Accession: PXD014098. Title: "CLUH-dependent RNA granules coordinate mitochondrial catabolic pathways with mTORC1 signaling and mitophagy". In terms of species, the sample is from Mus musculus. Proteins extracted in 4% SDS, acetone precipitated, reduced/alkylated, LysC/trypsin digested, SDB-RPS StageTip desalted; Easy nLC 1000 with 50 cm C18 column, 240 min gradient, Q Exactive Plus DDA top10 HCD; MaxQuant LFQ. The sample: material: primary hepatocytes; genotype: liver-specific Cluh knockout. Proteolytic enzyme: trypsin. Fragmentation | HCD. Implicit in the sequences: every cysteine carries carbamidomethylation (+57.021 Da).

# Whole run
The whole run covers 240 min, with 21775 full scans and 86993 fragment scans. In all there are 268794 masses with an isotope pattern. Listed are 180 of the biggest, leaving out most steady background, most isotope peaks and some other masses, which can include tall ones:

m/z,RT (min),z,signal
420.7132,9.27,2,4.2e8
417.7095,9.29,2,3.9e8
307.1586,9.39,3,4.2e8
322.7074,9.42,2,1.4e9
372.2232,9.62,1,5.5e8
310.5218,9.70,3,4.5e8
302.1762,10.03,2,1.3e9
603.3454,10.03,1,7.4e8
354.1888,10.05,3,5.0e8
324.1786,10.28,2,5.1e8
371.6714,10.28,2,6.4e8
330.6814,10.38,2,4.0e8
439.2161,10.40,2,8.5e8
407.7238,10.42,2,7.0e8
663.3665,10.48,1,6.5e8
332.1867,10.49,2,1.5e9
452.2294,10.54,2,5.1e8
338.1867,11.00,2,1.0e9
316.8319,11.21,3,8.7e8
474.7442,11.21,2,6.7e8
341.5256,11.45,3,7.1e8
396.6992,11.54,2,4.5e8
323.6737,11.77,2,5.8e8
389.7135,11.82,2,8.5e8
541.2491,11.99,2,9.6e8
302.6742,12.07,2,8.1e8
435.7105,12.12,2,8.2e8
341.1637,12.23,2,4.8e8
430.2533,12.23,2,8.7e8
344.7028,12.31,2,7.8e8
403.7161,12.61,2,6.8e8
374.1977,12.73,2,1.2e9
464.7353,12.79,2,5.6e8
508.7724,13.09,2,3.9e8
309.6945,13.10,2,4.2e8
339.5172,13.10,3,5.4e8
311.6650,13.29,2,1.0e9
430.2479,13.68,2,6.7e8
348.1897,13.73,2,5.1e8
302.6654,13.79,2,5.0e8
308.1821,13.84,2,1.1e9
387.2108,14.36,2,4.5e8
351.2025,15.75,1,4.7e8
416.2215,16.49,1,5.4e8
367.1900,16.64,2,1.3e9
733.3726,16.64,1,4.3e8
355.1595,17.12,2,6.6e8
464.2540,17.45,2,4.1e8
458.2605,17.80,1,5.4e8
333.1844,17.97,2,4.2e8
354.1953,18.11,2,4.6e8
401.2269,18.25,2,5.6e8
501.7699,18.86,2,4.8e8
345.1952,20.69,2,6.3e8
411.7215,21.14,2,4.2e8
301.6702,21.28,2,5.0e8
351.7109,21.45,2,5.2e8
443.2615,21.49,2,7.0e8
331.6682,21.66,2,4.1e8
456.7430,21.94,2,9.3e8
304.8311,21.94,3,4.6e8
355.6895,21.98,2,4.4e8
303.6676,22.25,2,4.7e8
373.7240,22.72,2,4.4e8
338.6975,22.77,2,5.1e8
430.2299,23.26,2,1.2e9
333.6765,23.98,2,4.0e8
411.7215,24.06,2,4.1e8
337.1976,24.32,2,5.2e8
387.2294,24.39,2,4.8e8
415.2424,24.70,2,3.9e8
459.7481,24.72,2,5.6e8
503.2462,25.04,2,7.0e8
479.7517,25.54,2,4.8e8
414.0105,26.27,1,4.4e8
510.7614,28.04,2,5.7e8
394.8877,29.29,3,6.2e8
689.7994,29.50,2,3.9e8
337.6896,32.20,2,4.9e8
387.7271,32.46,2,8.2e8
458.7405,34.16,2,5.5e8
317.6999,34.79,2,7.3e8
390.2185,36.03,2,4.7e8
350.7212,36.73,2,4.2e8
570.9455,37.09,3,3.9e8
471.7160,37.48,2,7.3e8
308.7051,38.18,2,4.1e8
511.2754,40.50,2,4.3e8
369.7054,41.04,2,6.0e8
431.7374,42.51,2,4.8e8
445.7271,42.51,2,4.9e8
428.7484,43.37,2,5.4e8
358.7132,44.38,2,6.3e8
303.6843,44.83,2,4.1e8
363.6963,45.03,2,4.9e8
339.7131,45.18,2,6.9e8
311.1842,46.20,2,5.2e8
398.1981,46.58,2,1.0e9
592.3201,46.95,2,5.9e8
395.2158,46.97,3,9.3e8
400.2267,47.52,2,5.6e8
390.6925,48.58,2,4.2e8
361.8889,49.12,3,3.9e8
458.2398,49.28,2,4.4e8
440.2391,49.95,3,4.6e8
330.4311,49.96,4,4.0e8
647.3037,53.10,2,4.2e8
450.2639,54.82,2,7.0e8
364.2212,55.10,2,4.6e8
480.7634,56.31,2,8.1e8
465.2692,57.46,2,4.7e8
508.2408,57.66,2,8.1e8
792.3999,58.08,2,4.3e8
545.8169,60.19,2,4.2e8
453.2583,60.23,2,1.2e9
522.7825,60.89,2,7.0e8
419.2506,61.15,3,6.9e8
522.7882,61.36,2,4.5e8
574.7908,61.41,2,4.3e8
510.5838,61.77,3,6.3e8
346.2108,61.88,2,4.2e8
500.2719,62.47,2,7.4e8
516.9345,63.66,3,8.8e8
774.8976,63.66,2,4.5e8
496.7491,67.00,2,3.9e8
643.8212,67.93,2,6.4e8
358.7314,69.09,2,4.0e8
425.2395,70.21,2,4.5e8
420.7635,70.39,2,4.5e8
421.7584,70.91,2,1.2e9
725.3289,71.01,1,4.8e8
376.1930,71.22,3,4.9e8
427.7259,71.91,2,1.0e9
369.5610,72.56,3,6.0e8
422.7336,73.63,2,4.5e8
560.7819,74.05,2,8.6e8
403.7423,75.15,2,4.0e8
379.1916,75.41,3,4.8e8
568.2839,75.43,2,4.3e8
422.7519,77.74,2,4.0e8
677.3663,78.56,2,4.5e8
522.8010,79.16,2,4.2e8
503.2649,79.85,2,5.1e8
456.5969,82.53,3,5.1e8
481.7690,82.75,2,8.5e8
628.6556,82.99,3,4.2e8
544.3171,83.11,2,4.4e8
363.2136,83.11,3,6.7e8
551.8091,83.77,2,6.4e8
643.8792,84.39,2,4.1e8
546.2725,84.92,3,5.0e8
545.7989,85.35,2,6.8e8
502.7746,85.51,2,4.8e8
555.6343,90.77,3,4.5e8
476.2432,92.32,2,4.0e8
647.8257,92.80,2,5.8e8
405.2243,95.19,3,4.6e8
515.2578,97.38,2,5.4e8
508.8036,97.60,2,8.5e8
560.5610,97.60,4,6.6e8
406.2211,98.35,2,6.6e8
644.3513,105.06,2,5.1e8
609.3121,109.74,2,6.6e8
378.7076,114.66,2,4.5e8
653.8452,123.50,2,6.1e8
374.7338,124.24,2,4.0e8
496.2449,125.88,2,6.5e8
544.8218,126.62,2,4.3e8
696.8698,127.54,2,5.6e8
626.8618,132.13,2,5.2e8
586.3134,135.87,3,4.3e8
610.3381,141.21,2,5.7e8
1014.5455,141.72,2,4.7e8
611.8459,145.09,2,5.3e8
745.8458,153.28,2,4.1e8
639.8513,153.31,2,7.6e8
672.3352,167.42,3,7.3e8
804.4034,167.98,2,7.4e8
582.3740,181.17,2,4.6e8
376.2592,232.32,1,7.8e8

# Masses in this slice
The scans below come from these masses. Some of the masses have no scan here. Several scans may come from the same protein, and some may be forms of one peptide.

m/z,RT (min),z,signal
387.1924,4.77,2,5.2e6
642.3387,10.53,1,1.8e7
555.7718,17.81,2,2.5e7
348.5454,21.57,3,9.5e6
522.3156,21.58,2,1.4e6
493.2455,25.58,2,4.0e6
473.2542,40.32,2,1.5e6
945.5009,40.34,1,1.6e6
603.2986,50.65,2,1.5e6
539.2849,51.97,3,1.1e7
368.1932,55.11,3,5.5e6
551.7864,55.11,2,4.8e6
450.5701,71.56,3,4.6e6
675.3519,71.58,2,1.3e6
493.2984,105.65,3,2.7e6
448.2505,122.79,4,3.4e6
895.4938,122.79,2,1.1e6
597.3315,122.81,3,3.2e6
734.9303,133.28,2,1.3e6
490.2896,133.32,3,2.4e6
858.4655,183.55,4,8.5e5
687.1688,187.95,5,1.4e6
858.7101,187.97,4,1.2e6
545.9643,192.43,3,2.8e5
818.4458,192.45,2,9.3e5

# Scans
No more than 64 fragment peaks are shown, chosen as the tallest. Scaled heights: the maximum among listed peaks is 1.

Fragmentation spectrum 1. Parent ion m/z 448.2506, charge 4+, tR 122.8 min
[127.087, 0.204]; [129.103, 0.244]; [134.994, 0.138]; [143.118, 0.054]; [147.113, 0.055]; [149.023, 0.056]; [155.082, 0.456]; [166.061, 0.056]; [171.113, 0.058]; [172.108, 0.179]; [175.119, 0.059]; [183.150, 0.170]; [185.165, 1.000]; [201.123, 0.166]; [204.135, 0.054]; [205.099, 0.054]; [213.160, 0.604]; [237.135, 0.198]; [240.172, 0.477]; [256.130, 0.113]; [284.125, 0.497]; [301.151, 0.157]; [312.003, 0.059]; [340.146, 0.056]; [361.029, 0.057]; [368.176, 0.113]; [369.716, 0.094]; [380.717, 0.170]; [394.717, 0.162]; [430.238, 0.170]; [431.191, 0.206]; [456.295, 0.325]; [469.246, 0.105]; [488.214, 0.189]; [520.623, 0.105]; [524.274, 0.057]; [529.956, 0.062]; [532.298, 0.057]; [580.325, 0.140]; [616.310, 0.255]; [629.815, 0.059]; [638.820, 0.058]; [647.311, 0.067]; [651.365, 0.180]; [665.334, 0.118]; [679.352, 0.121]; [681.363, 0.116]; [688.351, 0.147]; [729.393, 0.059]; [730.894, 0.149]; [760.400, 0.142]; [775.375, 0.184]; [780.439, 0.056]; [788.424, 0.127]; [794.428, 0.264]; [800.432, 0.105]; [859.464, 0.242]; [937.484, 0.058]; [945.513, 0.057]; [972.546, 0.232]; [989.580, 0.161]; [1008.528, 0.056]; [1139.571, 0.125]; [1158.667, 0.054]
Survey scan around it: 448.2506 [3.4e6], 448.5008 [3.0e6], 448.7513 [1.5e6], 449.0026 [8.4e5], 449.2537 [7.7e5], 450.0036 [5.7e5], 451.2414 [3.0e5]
Call: IVVHMAHALKPGEFGLA - 0.85
Peak identities: a2 at 185.165, b2 at 213.160, int PGE at 284.125, int HMA at 340.146, int VHM at 368.176, b7++ at 394.717, b8++ at 430.238, int PGEF at 431.191, int PGEFG at 488.214, b15+++ at 529.956, b5 at 580.325, b6 at 651.365, b7 at 788.424, b15++ at 794.428, y8-H2O at 800.432, b8 at 859.464, b9 at 972.546

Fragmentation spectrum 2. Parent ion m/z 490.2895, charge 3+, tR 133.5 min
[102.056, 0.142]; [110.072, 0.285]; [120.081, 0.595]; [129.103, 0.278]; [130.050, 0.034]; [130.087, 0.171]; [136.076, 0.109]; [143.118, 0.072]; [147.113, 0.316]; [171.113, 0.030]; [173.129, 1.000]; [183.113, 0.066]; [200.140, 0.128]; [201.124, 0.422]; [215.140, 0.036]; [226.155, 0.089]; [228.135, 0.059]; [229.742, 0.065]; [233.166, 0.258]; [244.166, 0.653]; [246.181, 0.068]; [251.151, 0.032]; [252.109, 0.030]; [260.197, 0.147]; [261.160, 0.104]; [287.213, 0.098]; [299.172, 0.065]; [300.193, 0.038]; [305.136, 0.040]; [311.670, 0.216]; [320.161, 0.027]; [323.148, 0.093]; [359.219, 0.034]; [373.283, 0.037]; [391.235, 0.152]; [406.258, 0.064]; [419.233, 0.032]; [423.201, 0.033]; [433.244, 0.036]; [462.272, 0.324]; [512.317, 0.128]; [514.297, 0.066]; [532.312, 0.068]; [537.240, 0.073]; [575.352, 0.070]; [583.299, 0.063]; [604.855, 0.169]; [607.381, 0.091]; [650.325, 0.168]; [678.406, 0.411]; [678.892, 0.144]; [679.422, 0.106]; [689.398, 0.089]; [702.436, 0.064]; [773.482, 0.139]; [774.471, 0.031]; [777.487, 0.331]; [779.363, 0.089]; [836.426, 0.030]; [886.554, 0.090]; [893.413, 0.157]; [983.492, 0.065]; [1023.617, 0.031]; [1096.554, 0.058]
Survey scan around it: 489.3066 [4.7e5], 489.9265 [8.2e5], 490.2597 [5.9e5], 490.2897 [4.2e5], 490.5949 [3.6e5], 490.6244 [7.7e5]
Call: LFGQHLATEVILK - 0.99
Peak identities: immonium E at 102.056, immonium H at 110.072, immonium F at 120.081, y1-H2O at 129.103, y1-NH3 at 130.087, y1 at 147.113, a2 at 233.166, y2 at 260.197, b2 at 261.160, int GQH at 323.148, y3 at 373.283, y9++ at 512.317, b5 at 583.299, y11++ at 604.855, y6 at 702.436, y7 at 773.482, y8 at 886.554, y9 at 1023.617
Apparently also in the isolation window: DGIHNLENIAFPK [z=3] - y2 at 244.166, y3 at 391.235, b4 at 423.201, y4 at 462.272, b5 at 537.240, y5 at 575.352, b6 at 650.325, y6 at 689.398, b8 at 893.413

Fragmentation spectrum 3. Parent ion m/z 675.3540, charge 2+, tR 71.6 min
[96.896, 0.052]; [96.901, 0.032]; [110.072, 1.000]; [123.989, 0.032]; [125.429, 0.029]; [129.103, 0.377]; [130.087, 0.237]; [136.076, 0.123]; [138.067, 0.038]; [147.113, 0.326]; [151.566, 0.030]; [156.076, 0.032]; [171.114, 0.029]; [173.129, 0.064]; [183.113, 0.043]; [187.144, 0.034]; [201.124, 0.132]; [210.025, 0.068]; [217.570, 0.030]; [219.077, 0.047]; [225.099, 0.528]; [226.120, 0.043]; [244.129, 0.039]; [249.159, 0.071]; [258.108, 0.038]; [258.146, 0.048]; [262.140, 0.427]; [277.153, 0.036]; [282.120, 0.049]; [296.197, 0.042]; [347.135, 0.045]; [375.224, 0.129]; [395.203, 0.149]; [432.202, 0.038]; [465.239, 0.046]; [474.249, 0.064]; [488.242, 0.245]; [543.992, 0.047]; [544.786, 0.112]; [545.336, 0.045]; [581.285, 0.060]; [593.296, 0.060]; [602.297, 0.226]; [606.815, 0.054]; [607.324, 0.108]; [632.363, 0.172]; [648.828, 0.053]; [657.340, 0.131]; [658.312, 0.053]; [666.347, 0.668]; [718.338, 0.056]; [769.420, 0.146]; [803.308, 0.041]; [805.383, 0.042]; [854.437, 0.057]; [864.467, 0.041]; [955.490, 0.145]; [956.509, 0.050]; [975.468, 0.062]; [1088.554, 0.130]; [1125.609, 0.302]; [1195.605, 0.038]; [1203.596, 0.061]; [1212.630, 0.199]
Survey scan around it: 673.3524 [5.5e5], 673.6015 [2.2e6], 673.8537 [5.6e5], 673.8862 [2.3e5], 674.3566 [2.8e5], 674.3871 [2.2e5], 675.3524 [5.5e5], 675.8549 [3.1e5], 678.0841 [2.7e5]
Call: HSGLWHSGLIDK - 0.99
Peak identities: immonium H at 110.072, y1-H2O at 129.103, y1-NH3 at 130.087, y1 at 147.113, int GL at 171.114, b2 at 225.099, y2-H2O at 244.129, int SGL at 258.146, y2 at 262.140, b3 at 282.120, y3 at 375.224, b4 at 395.203, b9++ at 488.242, b10++ at 544.786, y5 at 545.336, b5 at 581.285, b11-H2O++ at 593.296, b11++ at 602.297, y11++ at 606.815, y6 at 632.363, precursor-H2O++ at 666.347, b6 at 718.338, y7 at 769.420, b7 at 805.383, y8 at 955.490, b9 at 975.468, b10 at 1088.554, y10 at 1125.609, y11-NH3 at 1195.605, b11 at 1203.596, y11 at 1212.630

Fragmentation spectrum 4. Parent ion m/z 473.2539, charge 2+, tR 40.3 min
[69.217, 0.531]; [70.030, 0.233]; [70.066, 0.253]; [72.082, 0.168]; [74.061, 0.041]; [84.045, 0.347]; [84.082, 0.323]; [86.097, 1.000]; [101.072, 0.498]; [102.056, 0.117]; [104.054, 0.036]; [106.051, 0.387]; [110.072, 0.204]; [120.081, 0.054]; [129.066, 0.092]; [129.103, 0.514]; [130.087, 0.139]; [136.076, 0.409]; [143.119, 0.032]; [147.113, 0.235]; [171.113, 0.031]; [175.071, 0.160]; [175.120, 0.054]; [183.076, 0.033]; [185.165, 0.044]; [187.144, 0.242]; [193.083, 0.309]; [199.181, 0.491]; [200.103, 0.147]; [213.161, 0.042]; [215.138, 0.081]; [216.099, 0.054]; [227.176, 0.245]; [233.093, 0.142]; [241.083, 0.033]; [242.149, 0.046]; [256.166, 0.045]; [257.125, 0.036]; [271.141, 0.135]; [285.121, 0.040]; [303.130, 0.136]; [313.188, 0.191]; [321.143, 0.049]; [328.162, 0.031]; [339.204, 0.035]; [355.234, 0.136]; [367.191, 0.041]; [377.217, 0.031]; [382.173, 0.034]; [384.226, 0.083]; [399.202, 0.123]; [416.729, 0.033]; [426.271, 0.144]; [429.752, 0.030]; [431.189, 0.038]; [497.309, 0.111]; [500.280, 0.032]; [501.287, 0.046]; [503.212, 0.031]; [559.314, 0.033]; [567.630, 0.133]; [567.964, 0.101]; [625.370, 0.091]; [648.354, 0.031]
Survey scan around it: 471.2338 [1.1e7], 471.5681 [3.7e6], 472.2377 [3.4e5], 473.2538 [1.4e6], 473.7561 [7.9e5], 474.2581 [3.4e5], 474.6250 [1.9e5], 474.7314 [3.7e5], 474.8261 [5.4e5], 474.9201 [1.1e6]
Call: LLQAAQQSS - 0.99
Peak identities: immonium Q-NH3 at 84.045, immonium L/I at 86.097, immonium Q at 101.072, y1 at 106.051, y2-H2O at 175.071, y2 at 193.083, a2 at 199.181, b2 at 227.176, int QAA at 271.141, y3-H2O at 303.130, int LQA at 313.188, y3 at 321.143, int AQQ at 328.162, b3 at 355.234, int LQAA at 384.226, int QAAQ at 399.202, b4 at 426.271, y4-H2O at 431.189, b5 at 497.309, y5-NH3 at 503.212, b6 at 625.370

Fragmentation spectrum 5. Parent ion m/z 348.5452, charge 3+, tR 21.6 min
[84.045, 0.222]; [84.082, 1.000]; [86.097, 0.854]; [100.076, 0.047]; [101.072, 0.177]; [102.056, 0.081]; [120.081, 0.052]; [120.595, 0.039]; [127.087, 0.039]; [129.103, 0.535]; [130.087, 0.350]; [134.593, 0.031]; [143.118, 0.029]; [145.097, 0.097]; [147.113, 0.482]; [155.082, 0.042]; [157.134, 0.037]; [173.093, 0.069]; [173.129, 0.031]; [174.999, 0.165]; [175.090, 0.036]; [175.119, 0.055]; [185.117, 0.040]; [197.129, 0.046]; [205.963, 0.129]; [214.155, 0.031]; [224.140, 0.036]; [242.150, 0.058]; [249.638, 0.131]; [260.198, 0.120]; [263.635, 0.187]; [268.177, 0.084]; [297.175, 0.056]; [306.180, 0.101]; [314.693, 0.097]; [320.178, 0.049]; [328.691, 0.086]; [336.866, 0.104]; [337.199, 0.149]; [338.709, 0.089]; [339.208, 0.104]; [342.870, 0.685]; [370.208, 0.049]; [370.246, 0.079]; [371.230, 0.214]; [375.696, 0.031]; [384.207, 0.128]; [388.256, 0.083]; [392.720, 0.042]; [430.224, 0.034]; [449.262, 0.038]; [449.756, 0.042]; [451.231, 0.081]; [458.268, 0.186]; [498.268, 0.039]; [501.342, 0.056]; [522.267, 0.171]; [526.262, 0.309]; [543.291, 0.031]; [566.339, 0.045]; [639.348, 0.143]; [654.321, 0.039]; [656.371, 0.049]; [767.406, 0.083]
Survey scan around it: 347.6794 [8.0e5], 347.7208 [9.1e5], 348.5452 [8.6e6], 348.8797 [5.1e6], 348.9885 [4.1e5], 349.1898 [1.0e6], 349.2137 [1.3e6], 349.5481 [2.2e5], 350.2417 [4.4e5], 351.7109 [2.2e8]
Call: KREEIQLK - 0.99
Peak identities: immonium E-H2O at 84.045, immonium K-NH3 at 84.082, immonium L/I at 86.097, immonium Q at 101.072, immonium E at 102.056, y1-H2O at 129.103, y1-NH3 at 130.087, b2-NH3++ at 134.593, y1 at 147.113, int IQ-CO at 214.155, int IQ at 242.150, y2 at 260.198, b4-NH3++ at 263.635, b2-NH3 at 268.177, b5-NH3++ at 320.178, b5++ at 328.691, precursor-NH3+++ at 342.870, y3-H2O at 370.246, y3-NH3 at 371.230, b6-NH3++ at 384.207, y3 at 388.256, b6++ at 392.720, b7++ at 449.262, y7-NH3++ at 449.756, y7++ at 458.268, y4 at 501.342, b4-NH3 at 526.262, b4 at 543.291, b5-NH3 at 639.348, b5 at 656.371, b6-NH3 at 767.406

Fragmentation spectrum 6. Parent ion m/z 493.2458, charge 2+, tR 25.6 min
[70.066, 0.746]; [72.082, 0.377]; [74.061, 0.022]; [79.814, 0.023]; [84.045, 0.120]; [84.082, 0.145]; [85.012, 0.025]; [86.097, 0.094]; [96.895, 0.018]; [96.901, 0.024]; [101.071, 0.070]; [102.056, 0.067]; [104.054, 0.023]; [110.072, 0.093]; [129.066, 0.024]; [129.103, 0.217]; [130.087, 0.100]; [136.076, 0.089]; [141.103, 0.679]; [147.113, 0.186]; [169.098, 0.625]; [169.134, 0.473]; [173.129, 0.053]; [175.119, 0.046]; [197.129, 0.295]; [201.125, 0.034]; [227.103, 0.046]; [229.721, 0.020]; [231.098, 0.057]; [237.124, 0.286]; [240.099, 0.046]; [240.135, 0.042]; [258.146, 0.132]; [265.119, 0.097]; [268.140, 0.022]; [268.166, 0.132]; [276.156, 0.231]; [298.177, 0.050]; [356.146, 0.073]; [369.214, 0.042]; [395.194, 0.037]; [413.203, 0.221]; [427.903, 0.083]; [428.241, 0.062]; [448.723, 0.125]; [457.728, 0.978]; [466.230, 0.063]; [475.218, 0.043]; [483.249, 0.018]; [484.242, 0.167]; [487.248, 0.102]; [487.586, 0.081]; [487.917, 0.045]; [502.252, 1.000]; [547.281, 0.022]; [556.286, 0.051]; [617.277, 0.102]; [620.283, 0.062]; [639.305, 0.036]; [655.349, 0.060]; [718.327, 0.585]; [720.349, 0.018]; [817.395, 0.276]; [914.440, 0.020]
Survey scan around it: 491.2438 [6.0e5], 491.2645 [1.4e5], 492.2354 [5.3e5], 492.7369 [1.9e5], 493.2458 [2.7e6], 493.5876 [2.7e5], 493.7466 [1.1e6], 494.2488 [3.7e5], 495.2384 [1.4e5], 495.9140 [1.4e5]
Call: APVTDPEEK - 0.99
Peak identities: immonium P at 70.066, immonium V at 72.082, immonium T at 74.061, immonium E-H2O at 84.045, immonium K-NH3 at 84.082, immonium E at 102.056, y1-H2O at 129.103, y1-NH3 at 130.087, a2 at 141.103, y1 at 147.113, b2 at 169.098, int PV-CO at 169.134, int VT-CO at 173.129, int PV at 197.129, int VT at 201.125, int PE at 227.103, y2-H2O at 258.146, b3 at 268.166, y2 at 276.156, int PVT at 298.177, int PEE at 356.146, b4 at 369.214, int PVTD at 413.203, y8-H2O++ at 448.723, y8++ at 457.728, b5-H2O at 466.230, b5 at 484.242, y4 at 502.252, y5 at 617.277, y6 at 718.327, y7 at 817.395, y8 at 914.440

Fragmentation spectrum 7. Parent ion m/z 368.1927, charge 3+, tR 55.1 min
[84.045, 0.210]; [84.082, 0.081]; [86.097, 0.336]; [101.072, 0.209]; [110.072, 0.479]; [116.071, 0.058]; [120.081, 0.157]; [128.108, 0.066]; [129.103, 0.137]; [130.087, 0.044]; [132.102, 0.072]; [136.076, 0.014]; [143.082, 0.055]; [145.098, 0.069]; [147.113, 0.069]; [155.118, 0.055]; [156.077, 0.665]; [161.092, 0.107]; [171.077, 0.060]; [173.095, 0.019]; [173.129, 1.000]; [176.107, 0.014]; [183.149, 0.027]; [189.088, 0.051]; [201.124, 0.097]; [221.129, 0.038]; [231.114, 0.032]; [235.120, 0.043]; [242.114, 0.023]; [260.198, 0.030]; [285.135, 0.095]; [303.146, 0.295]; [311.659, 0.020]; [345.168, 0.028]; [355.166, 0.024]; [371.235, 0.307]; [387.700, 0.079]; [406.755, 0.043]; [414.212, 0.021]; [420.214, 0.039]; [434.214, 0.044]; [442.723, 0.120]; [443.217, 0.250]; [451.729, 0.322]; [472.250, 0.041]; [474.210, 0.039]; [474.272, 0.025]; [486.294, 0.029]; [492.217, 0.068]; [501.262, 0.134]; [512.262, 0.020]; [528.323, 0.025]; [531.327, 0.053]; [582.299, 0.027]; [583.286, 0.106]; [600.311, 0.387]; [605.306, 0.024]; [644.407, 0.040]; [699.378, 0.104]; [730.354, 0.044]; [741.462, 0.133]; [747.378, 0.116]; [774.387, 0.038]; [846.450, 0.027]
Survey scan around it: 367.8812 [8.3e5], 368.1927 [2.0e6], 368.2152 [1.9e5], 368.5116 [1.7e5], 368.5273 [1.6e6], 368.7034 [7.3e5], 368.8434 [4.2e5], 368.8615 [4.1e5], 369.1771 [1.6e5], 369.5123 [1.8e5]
Call: TVQSRLDFH - 0.99
Peak identities: immonium Q-NH3 at 84.045, immonium L/I at 86.097, immonium Q at 101.072, immonium H at 110.072, immonium F at 120.081, y1 at 156.077, a2 at 173.129, b2 at 201.124, y2-H2O at 285.135, y2 at 303.146, y6++ at 387.700, y7-H2O++ at 442.723, y7-NH3++ at 443.217, y7++ at 451.729, int SRLD at 472.250, y8++ at 501.262, y6 at 774.387

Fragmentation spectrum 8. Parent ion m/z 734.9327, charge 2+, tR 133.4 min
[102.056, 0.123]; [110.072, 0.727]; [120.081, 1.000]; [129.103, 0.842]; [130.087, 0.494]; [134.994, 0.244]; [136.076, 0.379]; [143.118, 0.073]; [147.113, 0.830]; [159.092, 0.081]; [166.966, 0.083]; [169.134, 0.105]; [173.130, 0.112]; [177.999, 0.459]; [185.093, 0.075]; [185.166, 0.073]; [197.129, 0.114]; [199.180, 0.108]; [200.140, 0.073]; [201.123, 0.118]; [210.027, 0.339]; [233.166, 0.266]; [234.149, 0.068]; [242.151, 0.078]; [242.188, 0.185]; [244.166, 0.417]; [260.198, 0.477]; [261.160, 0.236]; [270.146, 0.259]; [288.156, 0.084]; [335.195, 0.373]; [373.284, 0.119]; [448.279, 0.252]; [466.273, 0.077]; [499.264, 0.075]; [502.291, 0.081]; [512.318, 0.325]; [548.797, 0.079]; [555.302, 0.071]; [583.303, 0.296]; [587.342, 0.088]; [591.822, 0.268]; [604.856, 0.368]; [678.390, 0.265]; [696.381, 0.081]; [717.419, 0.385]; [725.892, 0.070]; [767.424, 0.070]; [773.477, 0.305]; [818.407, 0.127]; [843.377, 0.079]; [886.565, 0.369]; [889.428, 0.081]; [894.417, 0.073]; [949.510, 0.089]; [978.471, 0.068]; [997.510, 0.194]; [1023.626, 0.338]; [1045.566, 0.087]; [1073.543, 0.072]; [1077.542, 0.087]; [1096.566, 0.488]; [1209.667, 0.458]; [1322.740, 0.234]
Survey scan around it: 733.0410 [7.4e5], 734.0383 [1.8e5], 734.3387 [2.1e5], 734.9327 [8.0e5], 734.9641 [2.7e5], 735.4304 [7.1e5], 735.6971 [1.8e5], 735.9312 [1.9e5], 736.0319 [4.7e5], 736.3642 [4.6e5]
Same neutral mass as scan 2, in a different charge state and at about the same time. The peaks in common include scan 2's y1, y2, y3, y7, y8, y9, y9++ and y11++.
Call: LFGQHLATEVILK - 0.99
Peak identities: immonium E at 102.056, immonium H at 110.072, immonium F at 120.081, y1-H2O at 129.103, y1-NH3 at 130.087, y1 at 147.113, a2 at 233.166, y2-H2O at 242.188, y2 at 260.198, b2 at 261.160, y3 at 373.284, b9++ at 499.264, y9++ at 512.318, b10++ at 548.797, a5 at 555.302, b5 at 583.303, y11++ at 604.856, y12++ at 678.390, b6 at 696.381, b7 at 767.424, y7 at 773.477, y8 at 886.565, b9 at 997.510, y9 at 1023.626, b10 at 1096.566, b11 at 1209.667, b12 at 1322.740

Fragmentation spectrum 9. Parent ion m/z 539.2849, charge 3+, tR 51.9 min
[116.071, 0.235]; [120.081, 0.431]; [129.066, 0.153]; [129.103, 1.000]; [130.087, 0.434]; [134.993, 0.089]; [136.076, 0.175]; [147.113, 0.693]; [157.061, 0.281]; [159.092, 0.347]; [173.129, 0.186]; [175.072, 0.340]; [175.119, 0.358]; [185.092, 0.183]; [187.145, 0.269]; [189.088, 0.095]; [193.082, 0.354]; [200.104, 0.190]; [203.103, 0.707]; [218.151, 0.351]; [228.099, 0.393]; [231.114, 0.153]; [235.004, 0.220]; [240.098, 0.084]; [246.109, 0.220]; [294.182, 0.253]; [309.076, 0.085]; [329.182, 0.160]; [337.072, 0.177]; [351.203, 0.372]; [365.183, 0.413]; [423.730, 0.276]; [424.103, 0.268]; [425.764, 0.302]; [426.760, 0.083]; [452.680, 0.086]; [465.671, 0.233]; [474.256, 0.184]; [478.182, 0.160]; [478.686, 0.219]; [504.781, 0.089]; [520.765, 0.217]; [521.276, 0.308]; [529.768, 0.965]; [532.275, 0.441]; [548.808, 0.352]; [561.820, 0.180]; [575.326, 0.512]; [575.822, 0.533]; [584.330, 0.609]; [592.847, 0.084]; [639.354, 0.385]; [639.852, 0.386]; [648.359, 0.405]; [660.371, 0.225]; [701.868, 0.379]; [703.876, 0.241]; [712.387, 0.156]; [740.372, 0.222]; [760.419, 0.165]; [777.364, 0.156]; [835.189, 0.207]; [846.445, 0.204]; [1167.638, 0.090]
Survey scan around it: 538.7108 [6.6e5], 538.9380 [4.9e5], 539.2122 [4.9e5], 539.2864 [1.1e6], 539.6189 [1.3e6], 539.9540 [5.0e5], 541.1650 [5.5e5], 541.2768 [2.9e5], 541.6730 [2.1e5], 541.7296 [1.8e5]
Call: QKEERLLQAAQQSS - 0.90
Peak identities: y2-H2O at 175.072, b3-NH3++ at 185.092, y2 at 193.082, b8-NH3++ at 504.781, b9++ at 548.808, b10-H2O++ at 575.326, b10-NH3++ at 575.822, b10++ at 584.330, b11-H2O++ at 639.354, b11-NH3++ at 639.852, b11++ at 648.359, b12-NH3++ at 703.876, b12++ at 712.387, b10 at 1167.638

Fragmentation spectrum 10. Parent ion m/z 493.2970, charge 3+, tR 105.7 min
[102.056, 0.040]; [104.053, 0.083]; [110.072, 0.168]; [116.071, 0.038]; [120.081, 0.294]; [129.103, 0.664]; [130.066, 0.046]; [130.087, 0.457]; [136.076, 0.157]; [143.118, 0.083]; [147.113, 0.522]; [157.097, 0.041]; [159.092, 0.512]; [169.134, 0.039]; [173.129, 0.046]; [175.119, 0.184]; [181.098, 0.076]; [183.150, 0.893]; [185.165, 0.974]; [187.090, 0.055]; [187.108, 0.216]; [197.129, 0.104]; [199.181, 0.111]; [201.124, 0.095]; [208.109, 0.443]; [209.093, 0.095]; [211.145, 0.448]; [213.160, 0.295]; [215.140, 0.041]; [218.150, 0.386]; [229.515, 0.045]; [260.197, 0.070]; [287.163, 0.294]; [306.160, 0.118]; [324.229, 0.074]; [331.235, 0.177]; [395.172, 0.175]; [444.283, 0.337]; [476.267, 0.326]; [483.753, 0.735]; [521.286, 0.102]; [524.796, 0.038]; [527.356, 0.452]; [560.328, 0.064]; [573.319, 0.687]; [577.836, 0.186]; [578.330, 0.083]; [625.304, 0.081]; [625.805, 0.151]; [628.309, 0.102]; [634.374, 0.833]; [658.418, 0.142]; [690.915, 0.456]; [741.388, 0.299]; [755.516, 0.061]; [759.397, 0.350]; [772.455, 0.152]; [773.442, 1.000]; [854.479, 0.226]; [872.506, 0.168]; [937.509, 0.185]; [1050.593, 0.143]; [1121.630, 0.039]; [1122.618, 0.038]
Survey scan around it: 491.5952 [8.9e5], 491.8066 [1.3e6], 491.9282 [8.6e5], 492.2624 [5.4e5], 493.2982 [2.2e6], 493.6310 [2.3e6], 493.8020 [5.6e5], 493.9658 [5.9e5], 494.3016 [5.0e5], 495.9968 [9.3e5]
Call: PLLIQRDDPVLAK - 0.99
Peak identities: y1-H2O at 129.103, y1-NH3 at 130.087, y1 at 147.113, a2 at 183.150, y2-NH3 at 201.124, b2 at 211.145, y2 at 218.150, b3 at 324.229, y3 at 331.235, b8++ at 476.267, y9++ at 521.286, b9++ at 524.796, y5 at 527.356, y10++ at 577.836, y11++ at 634.374, y12++ at 690.915

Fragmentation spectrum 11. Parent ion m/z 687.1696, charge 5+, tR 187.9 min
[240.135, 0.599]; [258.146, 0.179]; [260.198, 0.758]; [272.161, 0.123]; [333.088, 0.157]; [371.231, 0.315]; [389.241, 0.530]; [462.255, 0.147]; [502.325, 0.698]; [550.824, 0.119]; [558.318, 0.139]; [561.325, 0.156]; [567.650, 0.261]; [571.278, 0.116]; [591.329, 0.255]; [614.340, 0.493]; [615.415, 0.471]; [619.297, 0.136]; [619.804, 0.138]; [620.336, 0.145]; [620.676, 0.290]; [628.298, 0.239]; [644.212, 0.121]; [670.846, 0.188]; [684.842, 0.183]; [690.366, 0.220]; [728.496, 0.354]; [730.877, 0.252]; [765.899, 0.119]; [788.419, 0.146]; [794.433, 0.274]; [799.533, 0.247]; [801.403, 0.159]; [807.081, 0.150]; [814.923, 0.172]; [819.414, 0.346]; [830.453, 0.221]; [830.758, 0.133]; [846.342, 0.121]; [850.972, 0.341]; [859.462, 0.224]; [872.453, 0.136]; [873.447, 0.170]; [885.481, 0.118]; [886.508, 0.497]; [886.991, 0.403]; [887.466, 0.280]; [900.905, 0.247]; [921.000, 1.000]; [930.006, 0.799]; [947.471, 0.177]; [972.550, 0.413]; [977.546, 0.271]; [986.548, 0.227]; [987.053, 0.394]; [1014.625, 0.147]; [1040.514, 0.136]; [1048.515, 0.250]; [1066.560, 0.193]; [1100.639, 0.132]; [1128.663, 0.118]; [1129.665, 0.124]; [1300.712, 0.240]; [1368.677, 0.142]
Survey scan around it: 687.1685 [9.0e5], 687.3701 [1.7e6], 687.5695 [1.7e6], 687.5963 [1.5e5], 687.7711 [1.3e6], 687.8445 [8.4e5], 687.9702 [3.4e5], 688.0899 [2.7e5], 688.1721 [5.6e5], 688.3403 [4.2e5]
Against scan 1, this peptide measures about 1641.84 Da heavier. Shared peaks include that scan's b7, b8, b9 and b15++.
Call: IVVHMAHALKPGEFGLASICN[+0.9840]GGGGASALLIEKL - 0.95
Peak identities: int EK-H2O at 240.135, int EK at 258.146, y2 at 260.198, int LAS at 272.161, int CN[+0.9840]G at 333.088, y3-H2O at 371.231, y3 at 389.241, y4 at 502.325, b10++ at 550.824, b16+++ at 567.650, b17+++ at 591.329, y5 at 615.415, b18+++ at 620.336, b18+++ M+1 at 620.676, y6 at 728.496, y15++ at 730.877, b7 at 788.419, b15++ at 794.433, y7 at 799.533, b16++ at 850.972, b8 at 859.462, b18-H2O++ at 921.000, b18++ at 930.006, b9 at 972.550, b19-H2O++ at 977.546, b19++ at 986.548, b19++ M+1 at 987.053, y10 at 1014.625, b20++ at 1066.560, b10 at 1100.639, y12 at 1128.663, y12 M+1 at 1129.665, y14 at 1300.712

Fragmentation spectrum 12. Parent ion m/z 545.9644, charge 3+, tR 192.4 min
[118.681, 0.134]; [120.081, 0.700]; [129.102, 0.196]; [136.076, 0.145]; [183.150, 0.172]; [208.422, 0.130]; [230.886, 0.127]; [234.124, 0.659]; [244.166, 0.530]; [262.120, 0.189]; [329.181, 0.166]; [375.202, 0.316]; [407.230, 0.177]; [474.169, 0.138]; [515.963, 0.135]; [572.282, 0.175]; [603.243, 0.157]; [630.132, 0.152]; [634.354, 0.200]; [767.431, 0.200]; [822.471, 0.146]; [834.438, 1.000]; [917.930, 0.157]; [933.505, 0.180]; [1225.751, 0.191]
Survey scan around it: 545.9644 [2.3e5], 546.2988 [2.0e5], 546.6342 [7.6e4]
Call: NFISQIVAENLYPK - 0.99
Peak identities: immonium F at 120.081, y1-H2O at 129.102, immonium Y at 136.076, a2 at 234.124, y2 at 244.166, b2 at 262.120, int ISQ at 329.181, b3 at 375.202, y3 at 407.230, b5-H2O at 572.282, y5 at 634.354, y7 at 834.438, y8 at 933.505

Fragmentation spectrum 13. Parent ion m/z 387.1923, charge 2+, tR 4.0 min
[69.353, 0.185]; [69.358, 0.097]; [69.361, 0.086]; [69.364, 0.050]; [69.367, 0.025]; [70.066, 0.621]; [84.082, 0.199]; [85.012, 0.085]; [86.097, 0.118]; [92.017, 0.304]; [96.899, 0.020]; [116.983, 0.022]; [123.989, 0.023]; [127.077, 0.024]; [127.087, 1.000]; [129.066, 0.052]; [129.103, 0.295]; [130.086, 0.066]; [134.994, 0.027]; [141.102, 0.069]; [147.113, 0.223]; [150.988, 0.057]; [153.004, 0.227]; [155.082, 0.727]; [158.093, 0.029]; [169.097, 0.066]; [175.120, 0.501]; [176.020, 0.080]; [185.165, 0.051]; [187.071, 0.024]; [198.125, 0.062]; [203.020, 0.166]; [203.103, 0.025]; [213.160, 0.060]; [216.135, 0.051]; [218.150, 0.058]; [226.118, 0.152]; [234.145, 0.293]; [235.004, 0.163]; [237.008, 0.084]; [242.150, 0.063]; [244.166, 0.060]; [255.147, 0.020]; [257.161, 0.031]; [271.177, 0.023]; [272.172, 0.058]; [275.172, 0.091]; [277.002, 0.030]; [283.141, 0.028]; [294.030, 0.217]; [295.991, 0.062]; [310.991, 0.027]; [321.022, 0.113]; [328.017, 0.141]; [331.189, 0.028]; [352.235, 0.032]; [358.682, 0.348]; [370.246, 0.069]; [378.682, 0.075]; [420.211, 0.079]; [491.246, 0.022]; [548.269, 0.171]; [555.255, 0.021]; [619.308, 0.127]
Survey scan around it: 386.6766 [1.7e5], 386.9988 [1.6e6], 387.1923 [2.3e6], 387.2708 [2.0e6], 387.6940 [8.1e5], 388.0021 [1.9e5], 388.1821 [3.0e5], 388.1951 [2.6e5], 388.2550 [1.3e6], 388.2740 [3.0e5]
Call: GPQESQK - 0.65
Peak identities: immonium P at 70.066, immonium K-NH3 at 84.082, a2 at 127.087, y1-H2O at 129.103, y1-NH3 at 130.086, y1 at 147.113, b2 at 155.082, a3 at 255.147, y2-H2O at 257.161, y2 at 275.172, b3 at 283.141, y6++ at 358.682, precursor-NH3++ at 378.682, y4 at 491.246, y5 at 619.308

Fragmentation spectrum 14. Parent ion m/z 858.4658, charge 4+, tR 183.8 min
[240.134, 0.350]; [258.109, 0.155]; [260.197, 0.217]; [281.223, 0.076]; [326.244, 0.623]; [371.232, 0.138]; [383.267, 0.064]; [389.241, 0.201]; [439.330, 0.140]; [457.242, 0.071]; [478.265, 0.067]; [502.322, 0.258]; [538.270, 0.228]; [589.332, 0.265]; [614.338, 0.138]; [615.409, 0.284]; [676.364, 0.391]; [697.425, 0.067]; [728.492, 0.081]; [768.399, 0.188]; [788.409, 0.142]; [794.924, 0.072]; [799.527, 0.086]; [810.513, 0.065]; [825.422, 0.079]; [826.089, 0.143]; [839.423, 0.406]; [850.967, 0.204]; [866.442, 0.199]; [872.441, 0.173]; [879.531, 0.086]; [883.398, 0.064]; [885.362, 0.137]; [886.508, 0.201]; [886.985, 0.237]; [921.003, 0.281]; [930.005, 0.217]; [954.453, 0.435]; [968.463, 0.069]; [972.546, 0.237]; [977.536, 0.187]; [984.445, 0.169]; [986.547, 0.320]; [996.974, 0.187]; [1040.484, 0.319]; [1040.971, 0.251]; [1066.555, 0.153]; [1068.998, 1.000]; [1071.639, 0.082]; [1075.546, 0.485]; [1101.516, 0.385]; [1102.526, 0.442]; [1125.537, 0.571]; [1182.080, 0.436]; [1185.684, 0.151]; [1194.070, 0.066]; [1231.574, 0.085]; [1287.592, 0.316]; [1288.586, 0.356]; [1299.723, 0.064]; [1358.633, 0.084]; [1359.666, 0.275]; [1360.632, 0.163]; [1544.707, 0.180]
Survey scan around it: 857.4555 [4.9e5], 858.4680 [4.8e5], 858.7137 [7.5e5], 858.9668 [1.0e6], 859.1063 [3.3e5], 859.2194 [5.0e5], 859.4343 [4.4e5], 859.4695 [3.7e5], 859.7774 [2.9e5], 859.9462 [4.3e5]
Relative to scan 11, the neutral mass is about 0.98 Da lighter. Recurring here: that scan's b19++, b20++, y2, y3, y4, y5, y6 and y7. Shifted by that mass: scan 11's y14 to 1299.723.
Call: IVVHMAHALKPGEFGLASICNGGGGASALLIEKL - 0.90
Peak identities: y2 at 260.197, y3-H2O at 371.232, y3 at 389.241, y4 at 502.322, y5 at 615.409, y6 at 728.492, b22+++ at 768.399, y7 at 799.527, b25+++ at 825.422, b16++ at 850.967, b18-H2O++ at 921.003, b18++ at 930.005, b9 at 972.546, b19-H2O++ at 977.536, b19++ at 986.547, b20++ at 1066.555, y11 at 1071.639, y13 at 1185.684, y14 at 1299.723

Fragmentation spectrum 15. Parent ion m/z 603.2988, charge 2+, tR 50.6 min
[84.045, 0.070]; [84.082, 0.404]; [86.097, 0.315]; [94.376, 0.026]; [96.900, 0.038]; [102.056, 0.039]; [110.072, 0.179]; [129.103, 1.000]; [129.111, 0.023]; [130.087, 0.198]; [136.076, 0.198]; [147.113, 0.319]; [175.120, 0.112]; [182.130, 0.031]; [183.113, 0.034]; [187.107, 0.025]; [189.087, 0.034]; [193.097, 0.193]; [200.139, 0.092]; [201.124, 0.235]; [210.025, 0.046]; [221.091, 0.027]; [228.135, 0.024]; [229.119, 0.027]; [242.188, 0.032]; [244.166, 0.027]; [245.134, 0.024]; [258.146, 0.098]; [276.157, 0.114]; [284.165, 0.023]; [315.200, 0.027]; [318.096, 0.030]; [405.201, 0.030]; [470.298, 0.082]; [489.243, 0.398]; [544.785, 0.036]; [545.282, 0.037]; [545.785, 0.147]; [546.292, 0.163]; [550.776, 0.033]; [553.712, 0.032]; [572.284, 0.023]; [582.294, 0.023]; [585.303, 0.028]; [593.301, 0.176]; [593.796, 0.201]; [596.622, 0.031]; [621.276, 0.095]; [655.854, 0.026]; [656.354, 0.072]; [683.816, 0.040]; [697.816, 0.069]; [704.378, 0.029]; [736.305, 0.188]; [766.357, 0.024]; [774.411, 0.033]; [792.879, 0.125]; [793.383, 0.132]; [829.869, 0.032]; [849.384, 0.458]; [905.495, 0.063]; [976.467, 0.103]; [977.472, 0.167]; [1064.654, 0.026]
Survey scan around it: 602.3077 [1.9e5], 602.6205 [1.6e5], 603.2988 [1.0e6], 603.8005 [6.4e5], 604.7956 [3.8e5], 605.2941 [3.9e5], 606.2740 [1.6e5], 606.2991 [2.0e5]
Call: DLKLDTDEEK - 0.99
Peak identities: immonium E-H2O at 84.045, immonium K-NH3 at 84.082, immonium L/I at 86.097, immonium E at 102.056, y1-H2O at 129.103, y1-NH3 at 130.087, y1 at 147.113, a2 at 201.124, b2 at 229.119, int LK at 242.188, y2-H2O at 258.146, y2 at 276.157, b5-H2O++ at 284.165, y3 at 405.201, b4 at 470.298, y8++ at 489.243, y9++ at 545.785, y9++ M+1 at 546.292, y5 at 621.276, y6 at 736.305, y7 at 849.384, y8 at 977.472

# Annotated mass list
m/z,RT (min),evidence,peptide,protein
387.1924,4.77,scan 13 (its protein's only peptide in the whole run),GPQESQK (uncertain),"Fbxo40, if the peptide is right (rests on one peptide)"
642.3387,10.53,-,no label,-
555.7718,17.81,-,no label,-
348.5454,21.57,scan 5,KREEIQLK,Tor1b
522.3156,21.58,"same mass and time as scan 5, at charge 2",KREEIQLK,Tor1b
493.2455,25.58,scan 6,APVTDPEEK,Pds5b
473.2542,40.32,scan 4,LLQAAQQSS,Pet100
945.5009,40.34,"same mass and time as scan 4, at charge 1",LLQAAQQSS,Pet100
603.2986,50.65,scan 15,DLKLDTDEEK,Riox2
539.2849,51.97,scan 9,QKEERLLQAAQQSS,Pet100
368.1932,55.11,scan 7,TVQSRLDFH,Tor1b
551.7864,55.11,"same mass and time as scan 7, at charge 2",TVQSRLDFH,Tor1b
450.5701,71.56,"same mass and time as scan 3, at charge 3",HSGLWHSGLIDK,Tor1b
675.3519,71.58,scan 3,HSGLWHSGLIDK,Tor1b
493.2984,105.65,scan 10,PLLIQRDDPVLAK,Riox2
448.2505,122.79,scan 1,IVVHMAHALKPGEFGLA,Acat1
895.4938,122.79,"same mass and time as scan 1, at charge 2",IVVHMAHALKPGEFGLA,Acat1
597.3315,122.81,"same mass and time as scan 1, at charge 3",IVVHMAHALKPGEFGLA,Acat1
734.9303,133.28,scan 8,LFGQHLATEVILK,Tor1b
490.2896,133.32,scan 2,LFGQHLATEVILK,Tor1b
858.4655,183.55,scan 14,IVVHMAHALKPGEFGLASICNGGGGASALLIEKL,Acat1
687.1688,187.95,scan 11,IVVHMAHALKPGEFGLASICN[+0.9840]GGGGASALLIEKL,Acat1
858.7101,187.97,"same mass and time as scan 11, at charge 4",IVVHMAHALKPGEFGLASICN[+0.9840]GGGGASALLIEKL,Acat1
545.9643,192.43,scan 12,NFISQIVAENLYPK,Tor1b
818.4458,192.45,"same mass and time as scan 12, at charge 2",NFISQIVAENLYPK,Tor1b

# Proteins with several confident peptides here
- Scans 1, 11 and 14: 2 peptides of Acetyl-CoA acetyltransferase, mitochondrial (Acat1, Q8QZT1). These scans cover residues 391-424 of its 424 residues.
- Scans 2, 3, 5, 7, 8 and 12: 5 peptides of Torsin-1B (Tor1b, Q9ER41). These scans cover residues 76-88, 116-129, 234-241, 256-267 and 328-336 of its 336 residues.
- Scans 4 and 9: 2 peptides of Protein PET100 homolog, mitochondrial (Pet100, P0DJE0). These scans cover residues 63-76 of its 76 residues.
- Scans 10 and 15: 2 peptides of Ribosomal oxygenase 2 (Riox2, Q8CD15). These scans cover residues 63-75 and 440-449 of its 465 residues.